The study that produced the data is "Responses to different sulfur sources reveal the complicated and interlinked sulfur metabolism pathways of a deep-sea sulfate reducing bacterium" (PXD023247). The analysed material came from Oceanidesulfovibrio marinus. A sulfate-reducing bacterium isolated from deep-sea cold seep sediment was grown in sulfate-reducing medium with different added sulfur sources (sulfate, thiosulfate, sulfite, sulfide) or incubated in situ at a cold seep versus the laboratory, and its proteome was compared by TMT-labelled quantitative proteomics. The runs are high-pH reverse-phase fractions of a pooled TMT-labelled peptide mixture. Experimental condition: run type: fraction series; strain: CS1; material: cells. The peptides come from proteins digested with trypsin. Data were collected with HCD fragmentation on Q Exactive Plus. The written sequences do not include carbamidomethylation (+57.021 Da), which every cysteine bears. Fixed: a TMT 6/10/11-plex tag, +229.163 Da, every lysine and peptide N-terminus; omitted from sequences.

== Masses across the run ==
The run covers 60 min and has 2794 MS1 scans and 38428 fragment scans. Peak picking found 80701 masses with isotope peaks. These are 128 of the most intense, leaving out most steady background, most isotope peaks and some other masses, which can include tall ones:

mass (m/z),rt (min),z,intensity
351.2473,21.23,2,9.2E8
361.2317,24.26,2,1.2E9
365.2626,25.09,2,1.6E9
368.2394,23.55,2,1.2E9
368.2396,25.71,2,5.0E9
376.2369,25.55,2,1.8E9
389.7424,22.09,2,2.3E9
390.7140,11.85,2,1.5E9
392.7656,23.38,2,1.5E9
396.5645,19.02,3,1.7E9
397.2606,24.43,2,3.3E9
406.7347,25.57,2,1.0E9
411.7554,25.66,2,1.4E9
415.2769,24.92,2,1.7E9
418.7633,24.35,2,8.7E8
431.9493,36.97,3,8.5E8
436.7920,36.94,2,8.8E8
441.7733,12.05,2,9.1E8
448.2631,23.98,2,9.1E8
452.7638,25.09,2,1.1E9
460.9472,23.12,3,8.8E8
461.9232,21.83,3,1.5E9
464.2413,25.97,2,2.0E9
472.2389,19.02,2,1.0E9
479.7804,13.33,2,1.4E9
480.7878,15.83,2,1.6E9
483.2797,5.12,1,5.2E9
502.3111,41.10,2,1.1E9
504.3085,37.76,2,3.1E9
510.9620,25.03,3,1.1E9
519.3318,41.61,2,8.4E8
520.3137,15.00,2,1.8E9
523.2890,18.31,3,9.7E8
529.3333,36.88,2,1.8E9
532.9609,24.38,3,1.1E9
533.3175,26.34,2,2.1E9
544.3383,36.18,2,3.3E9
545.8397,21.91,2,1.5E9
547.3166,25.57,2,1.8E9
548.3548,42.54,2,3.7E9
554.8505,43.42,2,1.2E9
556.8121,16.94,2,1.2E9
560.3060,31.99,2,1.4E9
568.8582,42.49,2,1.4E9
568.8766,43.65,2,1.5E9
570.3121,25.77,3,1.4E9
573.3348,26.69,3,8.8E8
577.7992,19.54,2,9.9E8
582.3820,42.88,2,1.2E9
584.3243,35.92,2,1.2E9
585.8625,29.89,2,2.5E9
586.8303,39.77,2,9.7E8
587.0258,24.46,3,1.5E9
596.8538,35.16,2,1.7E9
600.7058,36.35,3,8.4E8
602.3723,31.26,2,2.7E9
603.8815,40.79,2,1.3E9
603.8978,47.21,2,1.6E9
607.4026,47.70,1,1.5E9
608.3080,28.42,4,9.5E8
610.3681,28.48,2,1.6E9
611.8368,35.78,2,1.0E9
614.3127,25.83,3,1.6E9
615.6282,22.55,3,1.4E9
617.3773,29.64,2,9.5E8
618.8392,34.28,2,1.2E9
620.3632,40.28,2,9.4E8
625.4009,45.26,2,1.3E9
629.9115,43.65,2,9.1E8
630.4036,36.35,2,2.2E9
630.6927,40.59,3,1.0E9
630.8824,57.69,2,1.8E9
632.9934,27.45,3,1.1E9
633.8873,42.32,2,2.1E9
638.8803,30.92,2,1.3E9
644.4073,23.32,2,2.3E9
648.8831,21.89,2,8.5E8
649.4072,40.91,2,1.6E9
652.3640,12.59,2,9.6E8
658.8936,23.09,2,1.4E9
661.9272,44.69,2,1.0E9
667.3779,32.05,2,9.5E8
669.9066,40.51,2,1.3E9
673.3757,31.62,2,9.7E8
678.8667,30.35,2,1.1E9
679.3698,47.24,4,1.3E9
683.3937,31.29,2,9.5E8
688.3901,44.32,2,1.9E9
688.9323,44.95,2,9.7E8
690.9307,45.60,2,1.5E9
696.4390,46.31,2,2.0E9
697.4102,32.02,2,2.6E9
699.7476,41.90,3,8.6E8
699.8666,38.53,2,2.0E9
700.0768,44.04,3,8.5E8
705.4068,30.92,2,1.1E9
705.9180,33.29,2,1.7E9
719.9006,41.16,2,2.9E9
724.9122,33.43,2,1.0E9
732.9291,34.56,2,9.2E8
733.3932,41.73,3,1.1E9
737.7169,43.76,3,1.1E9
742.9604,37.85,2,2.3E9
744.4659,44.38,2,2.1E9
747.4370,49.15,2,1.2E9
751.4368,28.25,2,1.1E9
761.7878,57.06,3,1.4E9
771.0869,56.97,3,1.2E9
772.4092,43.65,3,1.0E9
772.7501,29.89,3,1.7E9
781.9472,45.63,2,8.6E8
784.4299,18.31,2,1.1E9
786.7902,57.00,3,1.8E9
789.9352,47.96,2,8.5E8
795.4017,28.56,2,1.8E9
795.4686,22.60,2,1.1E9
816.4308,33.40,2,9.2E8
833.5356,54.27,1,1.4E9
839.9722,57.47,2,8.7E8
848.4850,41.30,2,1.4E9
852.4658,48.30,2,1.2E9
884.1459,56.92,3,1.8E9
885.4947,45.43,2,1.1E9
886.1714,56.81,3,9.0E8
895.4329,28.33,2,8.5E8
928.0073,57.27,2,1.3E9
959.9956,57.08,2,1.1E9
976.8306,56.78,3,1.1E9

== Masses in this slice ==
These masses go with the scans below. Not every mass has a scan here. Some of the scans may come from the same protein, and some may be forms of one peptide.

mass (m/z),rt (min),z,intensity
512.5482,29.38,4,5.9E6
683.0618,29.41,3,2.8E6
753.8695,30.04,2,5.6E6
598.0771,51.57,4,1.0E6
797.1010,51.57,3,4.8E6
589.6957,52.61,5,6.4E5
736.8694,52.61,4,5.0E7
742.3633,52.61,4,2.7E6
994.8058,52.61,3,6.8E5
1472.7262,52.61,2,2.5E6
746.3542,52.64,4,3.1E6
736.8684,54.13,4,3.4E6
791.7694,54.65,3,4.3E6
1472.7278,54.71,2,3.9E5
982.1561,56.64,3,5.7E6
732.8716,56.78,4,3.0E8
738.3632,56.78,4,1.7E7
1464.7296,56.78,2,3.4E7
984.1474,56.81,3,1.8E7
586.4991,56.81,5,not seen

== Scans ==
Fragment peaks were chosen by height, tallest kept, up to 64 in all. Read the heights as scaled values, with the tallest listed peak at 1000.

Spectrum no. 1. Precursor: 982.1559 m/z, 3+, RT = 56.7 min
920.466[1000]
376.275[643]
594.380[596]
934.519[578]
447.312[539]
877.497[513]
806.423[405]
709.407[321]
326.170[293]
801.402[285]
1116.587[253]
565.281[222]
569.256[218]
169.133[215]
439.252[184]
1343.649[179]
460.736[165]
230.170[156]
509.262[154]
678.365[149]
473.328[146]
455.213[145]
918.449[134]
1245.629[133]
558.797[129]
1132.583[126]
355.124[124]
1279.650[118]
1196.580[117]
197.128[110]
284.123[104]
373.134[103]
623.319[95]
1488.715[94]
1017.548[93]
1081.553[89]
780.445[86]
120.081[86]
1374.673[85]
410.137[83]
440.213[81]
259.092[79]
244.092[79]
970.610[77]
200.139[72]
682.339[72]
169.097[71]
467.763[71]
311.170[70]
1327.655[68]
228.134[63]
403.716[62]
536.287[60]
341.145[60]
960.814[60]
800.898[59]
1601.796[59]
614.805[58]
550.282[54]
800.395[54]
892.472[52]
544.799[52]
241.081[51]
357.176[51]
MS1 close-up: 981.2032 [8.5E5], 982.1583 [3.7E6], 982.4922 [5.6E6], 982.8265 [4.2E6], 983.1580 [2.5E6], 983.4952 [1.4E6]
Peptide: GYDLQNPVEENIFDM[+15.9949]GPADFAK
Reliability: 0.99
Interpreted peaks:
376.275,y1
447.312,y2
594.380,y3
709.407,y4
780.445,y5
877.497,y6
439.252,y6++
934.519,y7
467.763,y7++
1081.553,y8
1196.580,y9
1343.649,y10
565.281,b3
678.365,b4
806.423,b5
920.466,b6
1116.587,b8
1245.629,b9
1374.673,b10
1488.715,b11
1601.796,b12
1017.548,y8-CH4SO
1132.583,y9-CH4SO
1279.650,y10-CH4SO
892.472,a6
960.814,precursor-CH4SO+++
169.097,int. PA
169.133,int. PV-CO
197.128,int. PV
200.139,int. NI-CO
228.134,int. NI
241.081,int. EE-H2O
244.092,int. EN
259.092,int. EE
284.123,int. PAD
311.170,int. NPV
326.170,int. PVE
341.145,int. GPAD
355.124,int. EEN-H2O
357.176,int. DLQ
373.134,int. EEN
410.137,int. FDM[+15.9949]
440.213,int. NPVE
455.213,int. PVEE
569.256,int. PVEEN
682.339,int. PVEENI
120.081,imm. F
230.170,whole tag

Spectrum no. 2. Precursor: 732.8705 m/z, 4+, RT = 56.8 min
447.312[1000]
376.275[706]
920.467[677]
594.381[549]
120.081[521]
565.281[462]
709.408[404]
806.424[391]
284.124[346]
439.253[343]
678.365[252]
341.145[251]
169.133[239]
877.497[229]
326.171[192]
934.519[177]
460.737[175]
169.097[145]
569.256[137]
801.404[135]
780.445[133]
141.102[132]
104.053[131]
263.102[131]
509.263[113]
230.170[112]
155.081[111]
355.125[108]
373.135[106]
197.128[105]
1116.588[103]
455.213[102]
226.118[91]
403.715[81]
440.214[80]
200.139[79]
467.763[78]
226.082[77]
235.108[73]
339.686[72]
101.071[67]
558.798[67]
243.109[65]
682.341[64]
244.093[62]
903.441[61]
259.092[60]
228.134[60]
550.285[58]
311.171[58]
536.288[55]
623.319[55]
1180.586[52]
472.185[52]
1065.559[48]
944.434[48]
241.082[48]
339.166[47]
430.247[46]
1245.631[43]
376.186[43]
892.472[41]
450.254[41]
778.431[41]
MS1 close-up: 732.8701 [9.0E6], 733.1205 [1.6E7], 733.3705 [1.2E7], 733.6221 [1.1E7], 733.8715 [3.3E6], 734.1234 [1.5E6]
Against scan 1, the neutral mass is about 15.99 Da lighter. Recurring here: scan 1's y2, y3, y4, y5, y6, y6++, y7 and y7++. Moved by the same mass: that scan's y8 to 1065.559, y9 to 1180.586.
Peptide: GYDLQNPVEENIFDMGPADFAK
Reliability: 0.99
Interpreted peaks:
376.275,y1
447.312,y2
594.381,y3
709.408,y4
780.445,y5
877.497,y6
439.253,y6++
934.519,y7
467.763,y7++
1065.559,y8
1180.586,y9
450.254,b2
565.281,b3
678.365,b4
806.424,b5
920.467,b6
1116.588,b8
1245.631,b9
430.247,y6-H2O++
903.441,b6-NH3
778.431,a5
892.472,a6
141.102,int. PA-CO
155.081,int. GP
169.097,int. PA
169.133,int. PV-CO
197.128,int. PV
200.139,int. NI-CO
226.082,int. EN-H2O
226.118,int. GPA
228.134,int. NI
235.108,int. FD-CO
241.082,int. EE-H2O
243.109,int. QN
244.093,int. EN
259.092,int. EE
263.102,int. FD
284.124,int. PAD
311.171,int. NPV
326.171,int. PVE
341.145,int. GPAD
355.125,int. EEN-H2O
373.135,int. EEN
376.186,int. IFD
440.214,int. NPVE
455.213,int. PVEE
569.256,int. PVEEN
682.341,int. PVEENI
101.071,imm. Q
104.053,imm. M
120.081,imm. F
230.170,whole tag

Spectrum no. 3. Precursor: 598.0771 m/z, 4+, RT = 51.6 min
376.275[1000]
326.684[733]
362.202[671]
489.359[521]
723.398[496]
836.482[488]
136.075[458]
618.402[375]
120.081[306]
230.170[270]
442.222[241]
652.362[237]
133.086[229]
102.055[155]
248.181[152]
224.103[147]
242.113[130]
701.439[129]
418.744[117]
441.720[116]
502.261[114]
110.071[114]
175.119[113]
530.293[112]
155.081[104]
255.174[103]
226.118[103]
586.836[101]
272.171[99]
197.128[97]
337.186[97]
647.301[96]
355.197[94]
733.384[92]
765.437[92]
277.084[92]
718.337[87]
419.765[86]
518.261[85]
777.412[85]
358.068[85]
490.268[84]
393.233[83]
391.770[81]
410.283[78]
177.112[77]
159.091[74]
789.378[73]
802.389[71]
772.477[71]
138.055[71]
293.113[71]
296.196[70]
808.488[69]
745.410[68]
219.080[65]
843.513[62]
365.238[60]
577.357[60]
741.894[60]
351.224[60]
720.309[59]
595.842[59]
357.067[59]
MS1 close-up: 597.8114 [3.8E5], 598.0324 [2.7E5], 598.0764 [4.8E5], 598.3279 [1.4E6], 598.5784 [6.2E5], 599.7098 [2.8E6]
Peptide: HGIDALPGSLYEAAM[+15.9949]ELK
Reliability: 0.99
Interpreted peaks:
376.275,y1
489.359,y2
618.402,y3
765.437,y4
652.362,b4
326.684,b4++
723.398,b5
362.202,b5++
836.482,b6
418.744,b6++
595.842,b10++
741.894,b12++
777.412,b13++
701.439,y4-CH4SO
772.477,y5-CH4SO
843.513,y6-CH4SO
530.293,b9-H2O++
586.836,b10-H2O++
808.488,a6
155.081,int. PG
219.080,int. AM[+15.9949]
224.103,int. PGS-H2O
242.113,int. PGS
277.084,int. M[+15.9949]E
293.113,int. YE
355.197,int. LPGS
518.261,int. PGSLY
647.301,int. PGSLYE
102.055,imm. E
110.071,imm. H
136.075,imm. Y
230.170,whole tag

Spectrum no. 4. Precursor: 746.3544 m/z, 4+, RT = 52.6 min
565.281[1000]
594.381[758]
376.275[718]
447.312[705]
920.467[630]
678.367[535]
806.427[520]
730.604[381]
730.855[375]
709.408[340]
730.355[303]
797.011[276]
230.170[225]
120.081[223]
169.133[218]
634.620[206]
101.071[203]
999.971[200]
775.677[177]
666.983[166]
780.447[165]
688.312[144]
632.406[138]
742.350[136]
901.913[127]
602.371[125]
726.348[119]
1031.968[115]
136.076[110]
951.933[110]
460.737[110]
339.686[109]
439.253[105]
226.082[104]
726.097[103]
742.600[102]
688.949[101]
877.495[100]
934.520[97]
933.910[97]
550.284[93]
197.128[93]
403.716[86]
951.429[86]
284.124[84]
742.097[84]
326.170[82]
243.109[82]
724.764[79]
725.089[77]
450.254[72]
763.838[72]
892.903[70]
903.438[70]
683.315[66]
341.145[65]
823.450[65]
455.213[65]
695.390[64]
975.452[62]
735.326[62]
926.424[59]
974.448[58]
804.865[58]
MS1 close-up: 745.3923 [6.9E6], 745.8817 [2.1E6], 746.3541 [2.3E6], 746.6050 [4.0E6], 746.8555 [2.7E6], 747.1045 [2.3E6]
Compared with scan 1, the neutral mass is about 37.94 Da heavier. Shared peaks include scan 1's y1, y2, y3, y4, y5, y6, y6++ and y7.
Peptide: GYDLQNPVEENIFDM[+15.9949]GPADFAK, carrying a calcium ion in place of two protons (+37.947 Da) at an undetermined site
Reliability: 0.90
Interpreted peaks:
376.275,y1
447.312,y2
594.381,y3
709.408,y4
780.447,y5
877.495,y6
439.253,y6++
934.520,y7
804.865,y12++
933.910,y14++
1031.968,y16++
450.254,b2
565.281,b3
678.367,b4
806.427,b5
920.467,b6
901.913,y14-CH4SO++
999.971,y16-CH4SO++
903.438,b6-NH3
730.355,precursor-CH4SO++++
742.097,precursor-NH3++++
169.133,int. PV-CO
197.128,int. PV
243.109,int. QN
284.124,int. PAD
326.170,int. PVE
341.145,int. GPAD
455.213,int. PVEE
101.071,imm. Q
120.081,imm. F
136.076,imm. Y
230.170,whole tag
730.604,precursor-CH4SO++++ iso1
730.855,precursor-CH4SO++++ iso2
742.350,precursor-NH3++++ iso1
742.600,precursor-NH3++++ iso2

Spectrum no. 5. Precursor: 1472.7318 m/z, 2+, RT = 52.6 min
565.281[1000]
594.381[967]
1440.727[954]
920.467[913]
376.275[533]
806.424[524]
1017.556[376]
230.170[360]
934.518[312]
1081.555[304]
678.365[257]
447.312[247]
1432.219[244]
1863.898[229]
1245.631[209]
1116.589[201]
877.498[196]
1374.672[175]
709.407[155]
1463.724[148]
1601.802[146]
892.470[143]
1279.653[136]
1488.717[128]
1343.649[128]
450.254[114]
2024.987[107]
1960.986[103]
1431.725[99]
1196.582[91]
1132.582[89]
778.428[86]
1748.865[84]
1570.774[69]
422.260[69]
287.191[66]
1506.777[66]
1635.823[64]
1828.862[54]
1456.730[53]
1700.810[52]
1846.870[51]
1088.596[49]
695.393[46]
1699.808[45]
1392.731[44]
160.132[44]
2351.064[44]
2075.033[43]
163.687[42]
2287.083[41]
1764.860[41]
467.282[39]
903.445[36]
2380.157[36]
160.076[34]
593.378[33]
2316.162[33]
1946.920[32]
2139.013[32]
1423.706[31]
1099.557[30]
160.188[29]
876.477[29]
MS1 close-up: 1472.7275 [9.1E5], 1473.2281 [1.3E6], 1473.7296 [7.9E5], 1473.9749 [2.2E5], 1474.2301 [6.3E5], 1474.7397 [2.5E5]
Same neutral mass as scan 1, in a different charge state, but 4 min earlier. Shared peaks include scan 1's y2, y3, y4, y6, y7, y8, y9 and y10.
Peptide: GYDLQNPVEENIFDM[+15.9949]GPADFAK
Reliability: 0.99
Interpreted peaks:
376.275,y1
447.312,y2
594.381,y3
709.407,y4
877.498,y6
934.518,y7
1081.555,y8
1196.582,y9
1343.649,y10
1456.730,y11
1570.774,y12
1699.808,y13
1828.862,y14
2024.987,y16
2139.013,y17
2380.157,y19
287.191,b1
450.254,b2
565.281,b3
678.365,b4
806.424,b5
920.467,b6
1116.589,b8
1245.631,b9
1374.672,b10
1488.717,b11
1601.802,b12
1748.865,b13
1863.898,b14
2351.064,b19
1017.556,y8-CH4SO
1132.582,y9-CH4SO
1279.653,y10-CH4SO
1392.731,y11-CH4SO
1506.777,y12-CH4SO
1635.823,y13-CH4SO
1764.860,y14-CH4SO
1960.986,y16-CH4SO
2075.033,y17-CH4SO
2316.162,y19-CH4SO
903.445,b6-NH3
1099.557,b8-NH3
1846.870,b14-NH3
1946.920,b15-CH4SO
2287.083,b19-CH4SO
422.260,a2
778.428,a5
892.470,a6
1088.596,a8
1440.727,precursor-CH4SO++
1463.724,precursor-H2O++
230.170,whole tag
1700.810,y13 iso1

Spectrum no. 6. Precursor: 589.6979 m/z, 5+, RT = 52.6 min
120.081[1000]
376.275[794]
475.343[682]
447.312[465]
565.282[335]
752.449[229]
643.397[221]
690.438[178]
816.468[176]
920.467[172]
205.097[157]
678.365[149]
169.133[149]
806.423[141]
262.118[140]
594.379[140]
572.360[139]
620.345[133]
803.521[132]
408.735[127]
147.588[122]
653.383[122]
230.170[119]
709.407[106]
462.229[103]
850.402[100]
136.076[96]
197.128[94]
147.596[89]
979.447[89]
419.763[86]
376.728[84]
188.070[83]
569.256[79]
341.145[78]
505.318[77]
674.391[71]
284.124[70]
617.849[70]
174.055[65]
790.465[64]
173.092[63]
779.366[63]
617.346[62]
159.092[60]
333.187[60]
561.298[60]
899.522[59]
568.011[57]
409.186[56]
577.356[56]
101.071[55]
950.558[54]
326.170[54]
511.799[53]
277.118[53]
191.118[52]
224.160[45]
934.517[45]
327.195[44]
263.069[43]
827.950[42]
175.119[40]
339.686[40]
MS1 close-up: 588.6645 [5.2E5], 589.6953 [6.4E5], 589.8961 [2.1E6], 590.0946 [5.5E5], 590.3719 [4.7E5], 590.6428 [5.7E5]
Same neutral mass as scan 5, at another charge and at about the same time. Recurring here: that scan's b4, b5, b6, y1, y2, y3, y4 and y7.
Peptide: GYDLQNPVEENIFDM[+15.9949]GPADFAK
Reliability: 0.90
Interpreted peaks:
376.275,y1
447.312,y2
224.160,y2++
594.379,y3
709.407,y4
934.517,y7
565.282,b3
678.365,b4
806.423,b5
920.467,b6
577.356,y3-NH3
169.133,int. PV-CO
197.128,int. PV
263.069,int. DM[+15.9949]
284.124,int. PAD
326.170,int. PVE
341.145,int. GPAD
569.256,int. PVEEN
101.071,imm. Q
120.081,imm. F
136.076,imm. Y
230.170,whole tag

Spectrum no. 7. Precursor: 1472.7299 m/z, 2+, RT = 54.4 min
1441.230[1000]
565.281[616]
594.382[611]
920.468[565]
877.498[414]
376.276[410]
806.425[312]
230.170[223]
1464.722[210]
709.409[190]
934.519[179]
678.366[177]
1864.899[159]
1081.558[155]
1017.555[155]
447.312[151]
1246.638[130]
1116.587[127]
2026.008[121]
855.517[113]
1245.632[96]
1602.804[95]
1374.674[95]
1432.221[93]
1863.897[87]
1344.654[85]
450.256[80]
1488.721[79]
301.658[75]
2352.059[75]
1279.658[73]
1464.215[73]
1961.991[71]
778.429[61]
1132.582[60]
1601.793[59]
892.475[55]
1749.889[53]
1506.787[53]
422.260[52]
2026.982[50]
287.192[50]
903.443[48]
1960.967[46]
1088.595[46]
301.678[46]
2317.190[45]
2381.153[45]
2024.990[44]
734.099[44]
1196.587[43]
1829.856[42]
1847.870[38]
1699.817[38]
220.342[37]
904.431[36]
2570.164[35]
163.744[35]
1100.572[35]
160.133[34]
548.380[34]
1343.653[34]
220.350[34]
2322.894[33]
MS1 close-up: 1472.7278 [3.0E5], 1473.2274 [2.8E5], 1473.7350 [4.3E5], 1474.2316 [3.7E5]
Same neutral mass as scan 1, in a different charge state, but 2 min earlier. Recurring here: that scan's y2, y3, y4, y6, y7, y8, y9 and y10.
Peptide: GYDLQNPVEENIFDM[+15.9949]GPADFAK
Reliability: 0.99
Interpreted peaks:
376.276,y1
447.312,y2
594.382,y3
709.409,y4
877.498,y6
934.519,y7
1081.558,y8
1196.587,y9
1343.653,y10
1699.817,y13
2024.990,y16
287.192,b1
450.256,b2
565.281,b3
678.366,b4
806.425,b5
920.468,b6
1116.587,b8
1245.632,b9
1374.674,b10
1488.721,b11
1601.793,b12
1863.897,b14
1017.555,y8-CH4SO
1132.582,y9-CH4SO
1279.658,y10-CH4SO
1506.787,y12-CH4SO
903.443,b6-NH3
422.260,a2
778.429,a5
892.475,a6
1088.595,a8
1464.215,precursor-NH3++
230.170,whole tag
1246.638,b9 iso1
1464.722,precursor-NH3++ iso1
1602.804,b12 iso1
1864.899,b14 iso1

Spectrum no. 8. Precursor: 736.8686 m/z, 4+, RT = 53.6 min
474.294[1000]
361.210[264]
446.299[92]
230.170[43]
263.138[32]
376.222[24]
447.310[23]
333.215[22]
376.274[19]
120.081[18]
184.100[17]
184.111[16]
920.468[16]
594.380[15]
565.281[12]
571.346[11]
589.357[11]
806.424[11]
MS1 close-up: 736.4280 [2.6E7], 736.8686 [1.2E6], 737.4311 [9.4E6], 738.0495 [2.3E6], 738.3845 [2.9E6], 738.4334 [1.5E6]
Same neutral mass as scan 7, in a different charge state. Shared peaks include that scan's b3, b5, b6, y1, y2 and y3.
Peptide: GYDLQNPVEENIFDM[+15.9949]GPADFAK
Reliability: 0.90
Interpreted peaks:
376.274,y1
447.310,y2
594.380,y3
565.281,b3
806.424,b5
920.468,b6
120.081,imm. F
230.170,whole tag

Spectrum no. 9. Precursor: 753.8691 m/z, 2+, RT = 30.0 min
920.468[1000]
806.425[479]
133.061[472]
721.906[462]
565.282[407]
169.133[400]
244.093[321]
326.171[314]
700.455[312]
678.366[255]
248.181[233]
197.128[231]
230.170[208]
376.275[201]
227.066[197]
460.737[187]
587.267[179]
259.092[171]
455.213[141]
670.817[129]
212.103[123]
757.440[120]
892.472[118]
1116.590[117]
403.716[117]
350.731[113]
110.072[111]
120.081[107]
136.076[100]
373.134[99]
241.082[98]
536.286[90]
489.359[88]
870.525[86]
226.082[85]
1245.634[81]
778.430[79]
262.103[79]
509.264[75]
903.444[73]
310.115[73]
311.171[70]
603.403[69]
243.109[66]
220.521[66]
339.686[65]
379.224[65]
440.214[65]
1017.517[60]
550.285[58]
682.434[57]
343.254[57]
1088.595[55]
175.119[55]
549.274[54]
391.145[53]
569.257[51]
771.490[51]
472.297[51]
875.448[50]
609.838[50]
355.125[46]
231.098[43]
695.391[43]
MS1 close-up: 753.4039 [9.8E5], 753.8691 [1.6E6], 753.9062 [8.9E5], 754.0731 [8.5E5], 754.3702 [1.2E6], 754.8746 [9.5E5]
Against scan 2, this peptide measures about 1421.73 Da lighter. Shared peaks include scan 2's b3, b4, b5, b6, b8 and b9.
Peptide: GYDLQNPVEEN
Reliability: 0.99
Interpreted peaks:
133.061,y1
262.103,y2
391.145,y3
587.267,y5
565.282,b3
678.366,b4
806.425,b5
920.468,b6
1017.517,b7
1116.590,b8
1245.634,b9
244.093,y2-H2O
373.134,y3-H2O
569.257,y5-H2O
903.444,b6-NH3
778.430,a5
892.472,a6
1088.595,a8
311.171,int. NPV
326.171,int. PVE
440.214,int. NPVE
455.213,int. PVEE
136.076,imm. Y
230.170,whole tag

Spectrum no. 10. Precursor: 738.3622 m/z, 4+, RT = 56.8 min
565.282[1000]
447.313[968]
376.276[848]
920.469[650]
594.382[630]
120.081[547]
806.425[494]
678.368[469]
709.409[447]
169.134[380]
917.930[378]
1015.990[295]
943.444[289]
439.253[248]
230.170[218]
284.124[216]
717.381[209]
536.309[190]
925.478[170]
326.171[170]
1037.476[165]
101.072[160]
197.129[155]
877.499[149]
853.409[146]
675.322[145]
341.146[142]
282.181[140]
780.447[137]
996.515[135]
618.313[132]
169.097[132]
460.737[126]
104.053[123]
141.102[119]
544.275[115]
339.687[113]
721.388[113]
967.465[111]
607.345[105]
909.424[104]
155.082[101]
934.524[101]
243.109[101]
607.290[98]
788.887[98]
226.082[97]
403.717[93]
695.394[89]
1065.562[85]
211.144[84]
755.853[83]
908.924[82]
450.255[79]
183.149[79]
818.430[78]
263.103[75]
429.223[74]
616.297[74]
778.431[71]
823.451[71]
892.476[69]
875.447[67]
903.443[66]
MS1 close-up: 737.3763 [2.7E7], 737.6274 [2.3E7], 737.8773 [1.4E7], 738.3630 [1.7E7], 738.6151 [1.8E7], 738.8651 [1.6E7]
Against scan 2, this peptide measures about 21.97 Da heavier. Recurring here: scan 2's y2, y3, y4, y5, y6, y6++, y7 and y8.
Peptide: GYDLQNPVEENIFDMGPADFAK with a sodium ion in place of a proton (+21.982 Da); the site is not settled
Reliability: 0.90
Interpreted peaks:
376.276,y1
447.313,y2
594.382,y3
709.409,y4
780.447,y5
877.499,y6
439.253,y6++
934.524,y7
1065.562,y8
675.322,y10++
788.887,y12++
853.409,y13++
917.930,y14++
967.465,y15++
1015.990,y16++
450.255,b2
565.282,b3
678.368,b4
806.425,b5
920.469,b6
908.924,y14-H2O++
909.424,y14-NH3++
903.443,b6-NH3
778.431,a5
892.476,a6
141.102,int. PA-CO
155.082,int. GP
169.097,int. PA
169.134,int. PV-CO
197.129,int. PV
243.109,int. QN
263.103,int. DF
284.124,int. PAD
326.171,int. PVE
341.146,int. GPAD
101.072,imm. Q
104.053,imm. M
120.081,imm. F
230.170,whole tag

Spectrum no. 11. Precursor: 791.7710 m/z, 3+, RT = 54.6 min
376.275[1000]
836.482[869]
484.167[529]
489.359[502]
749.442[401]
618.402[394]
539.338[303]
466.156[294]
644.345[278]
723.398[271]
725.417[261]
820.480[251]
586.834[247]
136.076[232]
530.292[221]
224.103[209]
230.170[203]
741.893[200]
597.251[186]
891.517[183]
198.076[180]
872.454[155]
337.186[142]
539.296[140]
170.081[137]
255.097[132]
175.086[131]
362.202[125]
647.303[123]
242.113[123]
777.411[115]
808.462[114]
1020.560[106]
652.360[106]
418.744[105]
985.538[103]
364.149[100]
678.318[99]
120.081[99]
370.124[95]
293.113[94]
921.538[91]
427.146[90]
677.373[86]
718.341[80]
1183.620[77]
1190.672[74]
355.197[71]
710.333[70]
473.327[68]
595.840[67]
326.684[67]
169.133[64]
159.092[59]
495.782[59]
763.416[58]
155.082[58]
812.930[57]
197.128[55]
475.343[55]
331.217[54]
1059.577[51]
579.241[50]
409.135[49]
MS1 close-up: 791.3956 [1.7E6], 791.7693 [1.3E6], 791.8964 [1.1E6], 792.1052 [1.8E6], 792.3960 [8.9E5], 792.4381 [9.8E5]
Against scan 3, this peptide measures about 15.99 Da lighter. Shared peaks include scan 3's b6, b6++, b10++, b12++, b13++, y1, y2 and y3. Moved by the same mass: scan 3's y4 to 749.442.
Peptide: HGIDALPGSLYEAAMELK
Reliability: 0.99
Interpreted peaks:
376.275,y1
489.359,y2
618.402,y3
749.442,y4
820.480,y5
891.517,y6
1020.560,y7
1183.620,y8
652.360,b4
326.684,b4++
723.398,b5
362.202,b5++
836.482,b6
418.744,b6++
495.782,b8++
539.296,b9++
1190.672,b10
595.840,b10++
677.373,b11++
741.893,b12++
777.411,b13++
812.930,b14++
1059.577,b9-H2O
530.292,b9-H2O++
586.834,b10-H2O++
155.082,int. PG
224.103,int. PGS-H2O
242.113,int. PGS
293.113,int. YE
355.197,int. LPGS
364.149,int. YEA
647.303,int. PGSLYE
136.076,imm. Y
230.170,whole tag

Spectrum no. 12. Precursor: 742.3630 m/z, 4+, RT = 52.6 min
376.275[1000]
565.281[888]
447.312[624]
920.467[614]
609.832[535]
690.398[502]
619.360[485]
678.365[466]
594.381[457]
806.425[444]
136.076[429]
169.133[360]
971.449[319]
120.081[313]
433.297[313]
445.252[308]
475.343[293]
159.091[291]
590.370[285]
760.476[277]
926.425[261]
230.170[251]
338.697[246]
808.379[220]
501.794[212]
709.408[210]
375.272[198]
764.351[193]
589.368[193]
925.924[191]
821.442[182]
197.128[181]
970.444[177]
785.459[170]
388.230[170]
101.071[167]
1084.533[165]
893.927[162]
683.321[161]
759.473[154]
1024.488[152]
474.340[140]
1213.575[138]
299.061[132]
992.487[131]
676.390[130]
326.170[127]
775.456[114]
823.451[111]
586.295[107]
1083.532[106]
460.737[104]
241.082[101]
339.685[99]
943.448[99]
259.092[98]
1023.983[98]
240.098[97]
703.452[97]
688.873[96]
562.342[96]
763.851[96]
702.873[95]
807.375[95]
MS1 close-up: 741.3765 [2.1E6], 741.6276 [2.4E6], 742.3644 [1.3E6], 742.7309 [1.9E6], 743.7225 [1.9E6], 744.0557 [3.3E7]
Peptide: GYDLQNPVEENIFDM[+15.9949]GPADFAK with a sodium ion in place of a proton (+21.982 Da) (unlocalised)
Reliability: 0.40
Interpreted peaks:
376.275,y1
447.312,y2
594.381,y3
709.408,y4
683.321,y10++
925.924,y14++
1023.983,y16++
565.281,b3
678.365,b4
806.425,b5
920.467,b6
893.927,y14-CH4SO++
326.170,int. PVE
101.071,imm. Q
120.081,imm. F
136.076,imm. Y
230.170,whole tag
926.425,y14++ iso1
1024.488,y16++ iso1

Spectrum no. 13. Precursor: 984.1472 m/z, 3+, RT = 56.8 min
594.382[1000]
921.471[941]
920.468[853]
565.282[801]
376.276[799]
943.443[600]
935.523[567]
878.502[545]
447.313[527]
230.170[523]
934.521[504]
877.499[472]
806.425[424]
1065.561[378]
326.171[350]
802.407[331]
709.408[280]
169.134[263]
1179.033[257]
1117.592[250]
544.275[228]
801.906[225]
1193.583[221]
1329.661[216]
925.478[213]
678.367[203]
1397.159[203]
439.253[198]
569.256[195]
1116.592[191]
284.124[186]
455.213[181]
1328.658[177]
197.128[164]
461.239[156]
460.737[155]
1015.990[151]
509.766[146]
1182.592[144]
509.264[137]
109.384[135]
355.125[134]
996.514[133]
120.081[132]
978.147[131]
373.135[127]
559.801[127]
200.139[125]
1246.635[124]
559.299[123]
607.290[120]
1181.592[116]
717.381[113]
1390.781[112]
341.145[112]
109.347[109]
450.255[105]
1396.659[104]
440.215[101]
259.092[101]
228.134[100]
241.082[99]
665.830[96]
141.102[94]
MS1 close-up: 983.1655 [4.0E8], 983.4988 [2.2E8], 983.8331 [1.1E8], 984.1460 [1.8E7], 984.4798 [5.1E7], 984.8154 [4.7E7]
The same neutral mass as scan 10, at another charge and at about the same time. A modification may sit on another residue here, which would move the fragments between the two sites. Recurring here: that scan's y2, y3, y4, y6, y6++, y7, y8 and y16++.
Peptide: GYDLQNPVEENIFDMGPADFAK, carrying a sodium ion in place of a proton (+21.982 Da) at an undetermined site
Reliability: 0.90
Interpreted peaks:
376.276,y1
447.313,y2
594.382,y3
709.408,y4
877.499,y6
439.253,y6++
934.521,y7
1065.561,y8
1015.990,y16++
1193.583,y19++
450.255,b2
565.282,b3
678.367,b4
806.425,b5
920.468,b6
1116.592,b8
1396.659,b10
978.147,precursor-H2O+++
169.134,int. PV-CO
197.128,int. PV
200.139,int. NI-CO
228.134,int. NI
284.124,int. PAD
326.171,int. PVE
341.145,int. GPAD
440.215,int. NPVE
120.081,imm. F
230.170,whole tag
921.471,b6 iso1
935.523,y7 iso1
1117.592,b8 iso1

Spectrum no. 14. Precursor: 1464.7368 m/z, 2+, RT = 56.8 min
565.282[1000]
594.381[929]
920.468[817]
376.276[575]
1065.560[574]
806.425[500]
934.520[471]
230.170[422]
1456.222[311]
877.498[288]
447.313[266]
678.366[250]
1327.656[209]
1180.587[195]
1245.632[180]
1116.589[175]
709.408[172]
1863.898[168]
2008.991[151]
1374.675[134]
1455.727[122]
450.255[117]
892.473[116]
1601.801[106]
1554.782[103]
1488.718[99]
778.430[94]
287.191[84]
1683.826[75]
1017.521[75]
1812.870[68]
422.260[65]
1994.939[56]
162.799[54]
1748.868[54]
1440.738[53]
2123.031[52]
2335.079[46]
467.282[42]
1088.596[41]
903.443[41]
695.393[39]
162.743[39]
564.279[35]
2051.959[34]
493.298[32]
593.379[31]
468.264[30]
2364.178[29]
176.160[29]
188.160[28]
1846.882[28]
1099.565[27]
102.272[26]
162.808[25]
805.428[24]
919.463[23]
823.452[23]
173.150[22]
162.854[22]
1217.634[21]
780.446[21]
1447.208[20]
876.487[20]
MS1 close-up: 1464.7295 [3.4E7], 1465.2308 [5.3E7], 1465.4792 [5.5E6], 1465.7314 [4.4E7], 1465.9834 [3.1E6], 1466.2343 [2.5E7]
Same neutral mass as scan 2, at another charge and at about the same time. Shared peaks include that scan's y2, y3, y4, y5, y6, y7, y8 and y9.
Peptide: GYDLQNPVEENIFDMGPADFAK
Reliability: 0.99
Interpreted peaks:
376.276,y1
447.313,y2
594.381,y3
709.408,y4
780.446,y5
877.498,y6
934.520,y7
1065.560,y8
1180.587,y9
1327.656,y10
1440.738,y11
1554.782,y12
1683.826,y13
1812.870,y14
2008.991,y16
2123.031,y17
2364.178,y19
287.191,b1
450.255,b2
565.282,b3
678.366,b4
806.425,b5
920.468,b6
1017.521,b7
1116.589,b8
1245.632,b9
1374.675,b10
1488.718,b11
1601.801,b12
1748.868,b13
1863.898,b14
1994.939,b15
2051.959,b16
2335.079,b19
903.443,b6-NH3
1099.565,b8-NH3
1846.882,b14-NH3
422.260,a2
778.430,a5
892.473,a6
1088.596,a8
1217.634,a9
1455.727,precursor-H2O++
1456.222,precursor-NH3++
230.170,whole tag

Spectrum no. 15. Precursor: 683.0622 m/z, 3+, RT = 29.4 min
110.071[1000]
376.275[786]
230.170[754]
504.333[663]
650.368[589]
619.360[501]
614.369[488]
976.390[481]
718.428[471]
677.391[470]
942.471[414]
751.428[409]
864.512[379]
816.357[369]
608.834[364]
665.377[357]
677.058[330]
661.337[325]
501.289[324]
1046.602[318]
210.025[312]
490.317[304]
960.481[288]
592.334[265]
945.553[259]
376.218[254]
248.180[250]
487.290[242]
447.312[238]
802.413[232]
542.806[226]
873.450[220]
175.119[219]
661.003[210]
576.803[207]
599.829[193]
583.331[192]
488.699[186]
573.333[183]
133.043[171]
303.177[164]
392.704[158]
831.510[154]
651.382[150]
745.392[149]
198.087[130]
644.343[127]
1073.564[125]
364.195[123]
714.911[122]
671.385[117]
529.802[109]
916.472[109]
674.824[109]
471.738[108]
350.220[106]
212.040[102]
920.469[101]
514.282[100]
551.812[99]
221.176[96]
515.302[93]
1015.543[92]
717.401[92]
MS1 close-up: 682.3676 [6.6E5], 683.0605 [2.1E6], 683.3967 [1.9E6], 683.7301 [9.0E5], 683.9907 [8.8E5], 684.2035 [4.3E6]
Peptide: VLGDHLHTNLVENK
Reliability: 0.99
Interpreted peaks:
376.275,y1
490.317,y2
619.360,y3
718.428,y4
831.510,y5
945.553,y6
1046.602,y7
592.334,y8++
717.401,y10++
614.369,b4
751.428,b5
376.218,b5++
864.512,b6
501.289,b7++
551.812,b8++
608.834,b9++
665.377,b10++
714.911,b11++
583.331,y8-H2O++
542.806,b8-H2O++
599.829,b9-H2O++
677.058,precursor-H2O+++
110.071,imm. H
230.170,whole tag
677.391,precursor-H2O+++ iso1

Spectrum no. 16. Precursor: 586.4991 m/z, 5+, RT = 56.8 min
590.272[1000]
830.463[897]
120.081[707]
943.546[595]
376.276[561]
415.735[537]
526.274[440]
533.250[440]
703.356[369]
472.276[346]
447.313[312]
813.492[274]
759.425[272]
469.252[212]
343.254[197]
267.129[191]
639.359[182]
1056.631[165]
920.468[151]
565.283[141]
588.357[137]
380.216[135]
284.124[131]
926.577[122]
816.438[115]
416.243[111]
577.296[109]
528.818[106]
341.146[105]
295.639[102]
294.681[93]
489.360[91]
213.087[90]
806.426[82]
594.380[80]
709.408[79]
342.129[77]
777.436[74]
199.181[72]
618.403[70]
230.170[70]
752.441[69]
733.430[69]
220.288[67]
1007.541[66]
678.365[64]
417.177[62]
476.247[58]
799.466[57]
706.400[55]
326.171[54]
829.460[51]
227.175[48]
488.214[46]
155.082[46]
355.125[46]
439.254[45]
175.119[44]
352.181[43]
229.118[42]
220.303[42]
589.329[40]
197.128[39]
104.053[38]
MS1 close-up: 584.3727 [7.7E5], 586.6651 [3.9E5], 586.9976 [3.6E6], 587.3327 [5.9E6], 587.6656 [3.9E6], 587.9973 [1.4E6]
Same neutral mass as scan 14, in a different charge state and at about the same time. The peaks in common include scan 14's b3, b4, b5, b6, y1, y2, y3 and y4.
Peptide: GYDLQNPVEENIFDMGPADFAK
Reliability: 0.90
Interpreted peaks:
376.276,y1
447.313,y2
594.380,y3
709.408,y4
439.254,y6++
565.283,b3
678.365,b4
806.426,b5
920.468,b6
284.124,int. PAD
326.171,int. PVE
341.146,int. GPAD
104.053,imm. M
120.081,imm. F
230.170,whole tag

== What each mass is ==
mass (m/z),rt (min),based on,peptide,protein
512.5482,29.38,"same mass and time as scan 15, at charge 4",VLGDHLHTNLVENK,Glutamine synthetase (A0A6P1ZJN8)
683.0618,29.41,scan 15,VLGDHLHTNLVENK,Glutamine synthetase (A0A6P1ZJN8)
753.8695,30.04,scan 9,GYDLQNPVEEN,Glutamine synthetase (A0A6P1ZJN8)
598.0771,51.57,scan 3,HGIDALPGSLYEAAM[+15.9949]ELK,Glutamine synthetase (A0A6P1ZJN8)
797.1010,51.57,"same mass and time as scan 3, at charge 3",HGIDALPGSLYEAAM[+15.9949]ELK,Glutamine synthetase (A0A6P1ZJN8)
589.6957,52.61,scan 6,GYDLQNPVEENIFDM[+15.9949]GPADFAK,Glutamine synthetase (A0A6P1ZJN8)
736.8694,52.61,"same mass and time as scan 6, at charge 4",GYDLQNPVEENIFDM[+15.9949]GPADFAK,Glutamine synthetase (A0A6P1ZJN8)
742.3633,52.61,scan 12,GYDLQNPVEENIFDM[+15.9949]GPADFAK with a sodium ion in place of a proton (+21.982 Da); the site is not settled (only a guess),"Glutamine synthetase (A0A6P1ZJN8), if the peptide is right"
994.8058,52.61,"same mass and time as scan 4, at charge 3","GYDLQNPVEENIFDM[+15.9949]GPADFAK and a calcium ion in place of two protons (+37.947 Da), position not fixed by the fragments",Glutamine synthetase (A0A6P1ZJN8)
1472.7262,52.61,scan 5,GYDLQNPVEENIFDM[+15.9949]GPADFAK,Glutamine synthetase (A0A6P1ZJN8)
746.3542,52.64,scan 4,"GYDLQNPVEENIFDM[+15.9949]GPADFAK and a calcium ion in place of two protons (+37.947 Da), position not fixed by the fragments",Glutamine synthetase (A0A6P1ZJN8)
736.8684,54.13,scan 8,GYDLQNPVEENIFDM[+15.9949]GPADFAK,Glutamine synthetase (A0A6P1ZJN8)
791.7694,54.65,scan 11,HGIDALPGSLYEAAMELK,Glutamine synthetase (A0A6P1ZJN8)
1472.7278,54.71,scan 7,GYDLQNPVEENIFDM[+15.9949]GPADFAK,Glutamine synthetase (A0A6P1ZJN8)
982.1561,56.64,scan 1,GYDLQNPVEENIFDM[+15.9949]GPADFAK,Glutamine synthetase (A0A6P1ZJN8)
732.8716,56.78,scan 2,GYDLQNPVEENIFDMGPADFAK,Glutamine synthetase (A0A6P1ZJN8)
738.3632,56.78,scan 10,"GYDLQNPVEENIFDMGPADFAK plus a sodium ion in place of a proton (+21.982 Da), site not determined",Glutamine synthetase (A0A6P1ZJN8)
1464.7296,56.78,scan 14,GYDLQNPVEENIFDMGPADFAK,Glutamine synthetase (A0A6P1ZJN8)
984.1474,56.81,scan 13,GYDLQNPVEENIFDMGPADFAK with a sodium ion in place of a proton (+21.982 Da) (unlocalised),Glutamine synthetase (A0A6P1ZJN8)
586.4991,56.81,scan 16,GYDLQNPVEENIFDMGPADFAK,Glutamine synthetase (A0A6P1ZJN8)

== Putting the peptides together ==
- Scans 1, 2, 3, 4, 5, 6, 7, 8, 9, 10, 11, 13, 14, 15 and 16: 4 peptides of Glutamine synthetase (DQK91_03950, A0A6P1ZJN8). These scans cover residues 365-404 and 412-425 of its 448 residues. Scan 12 may belong here too.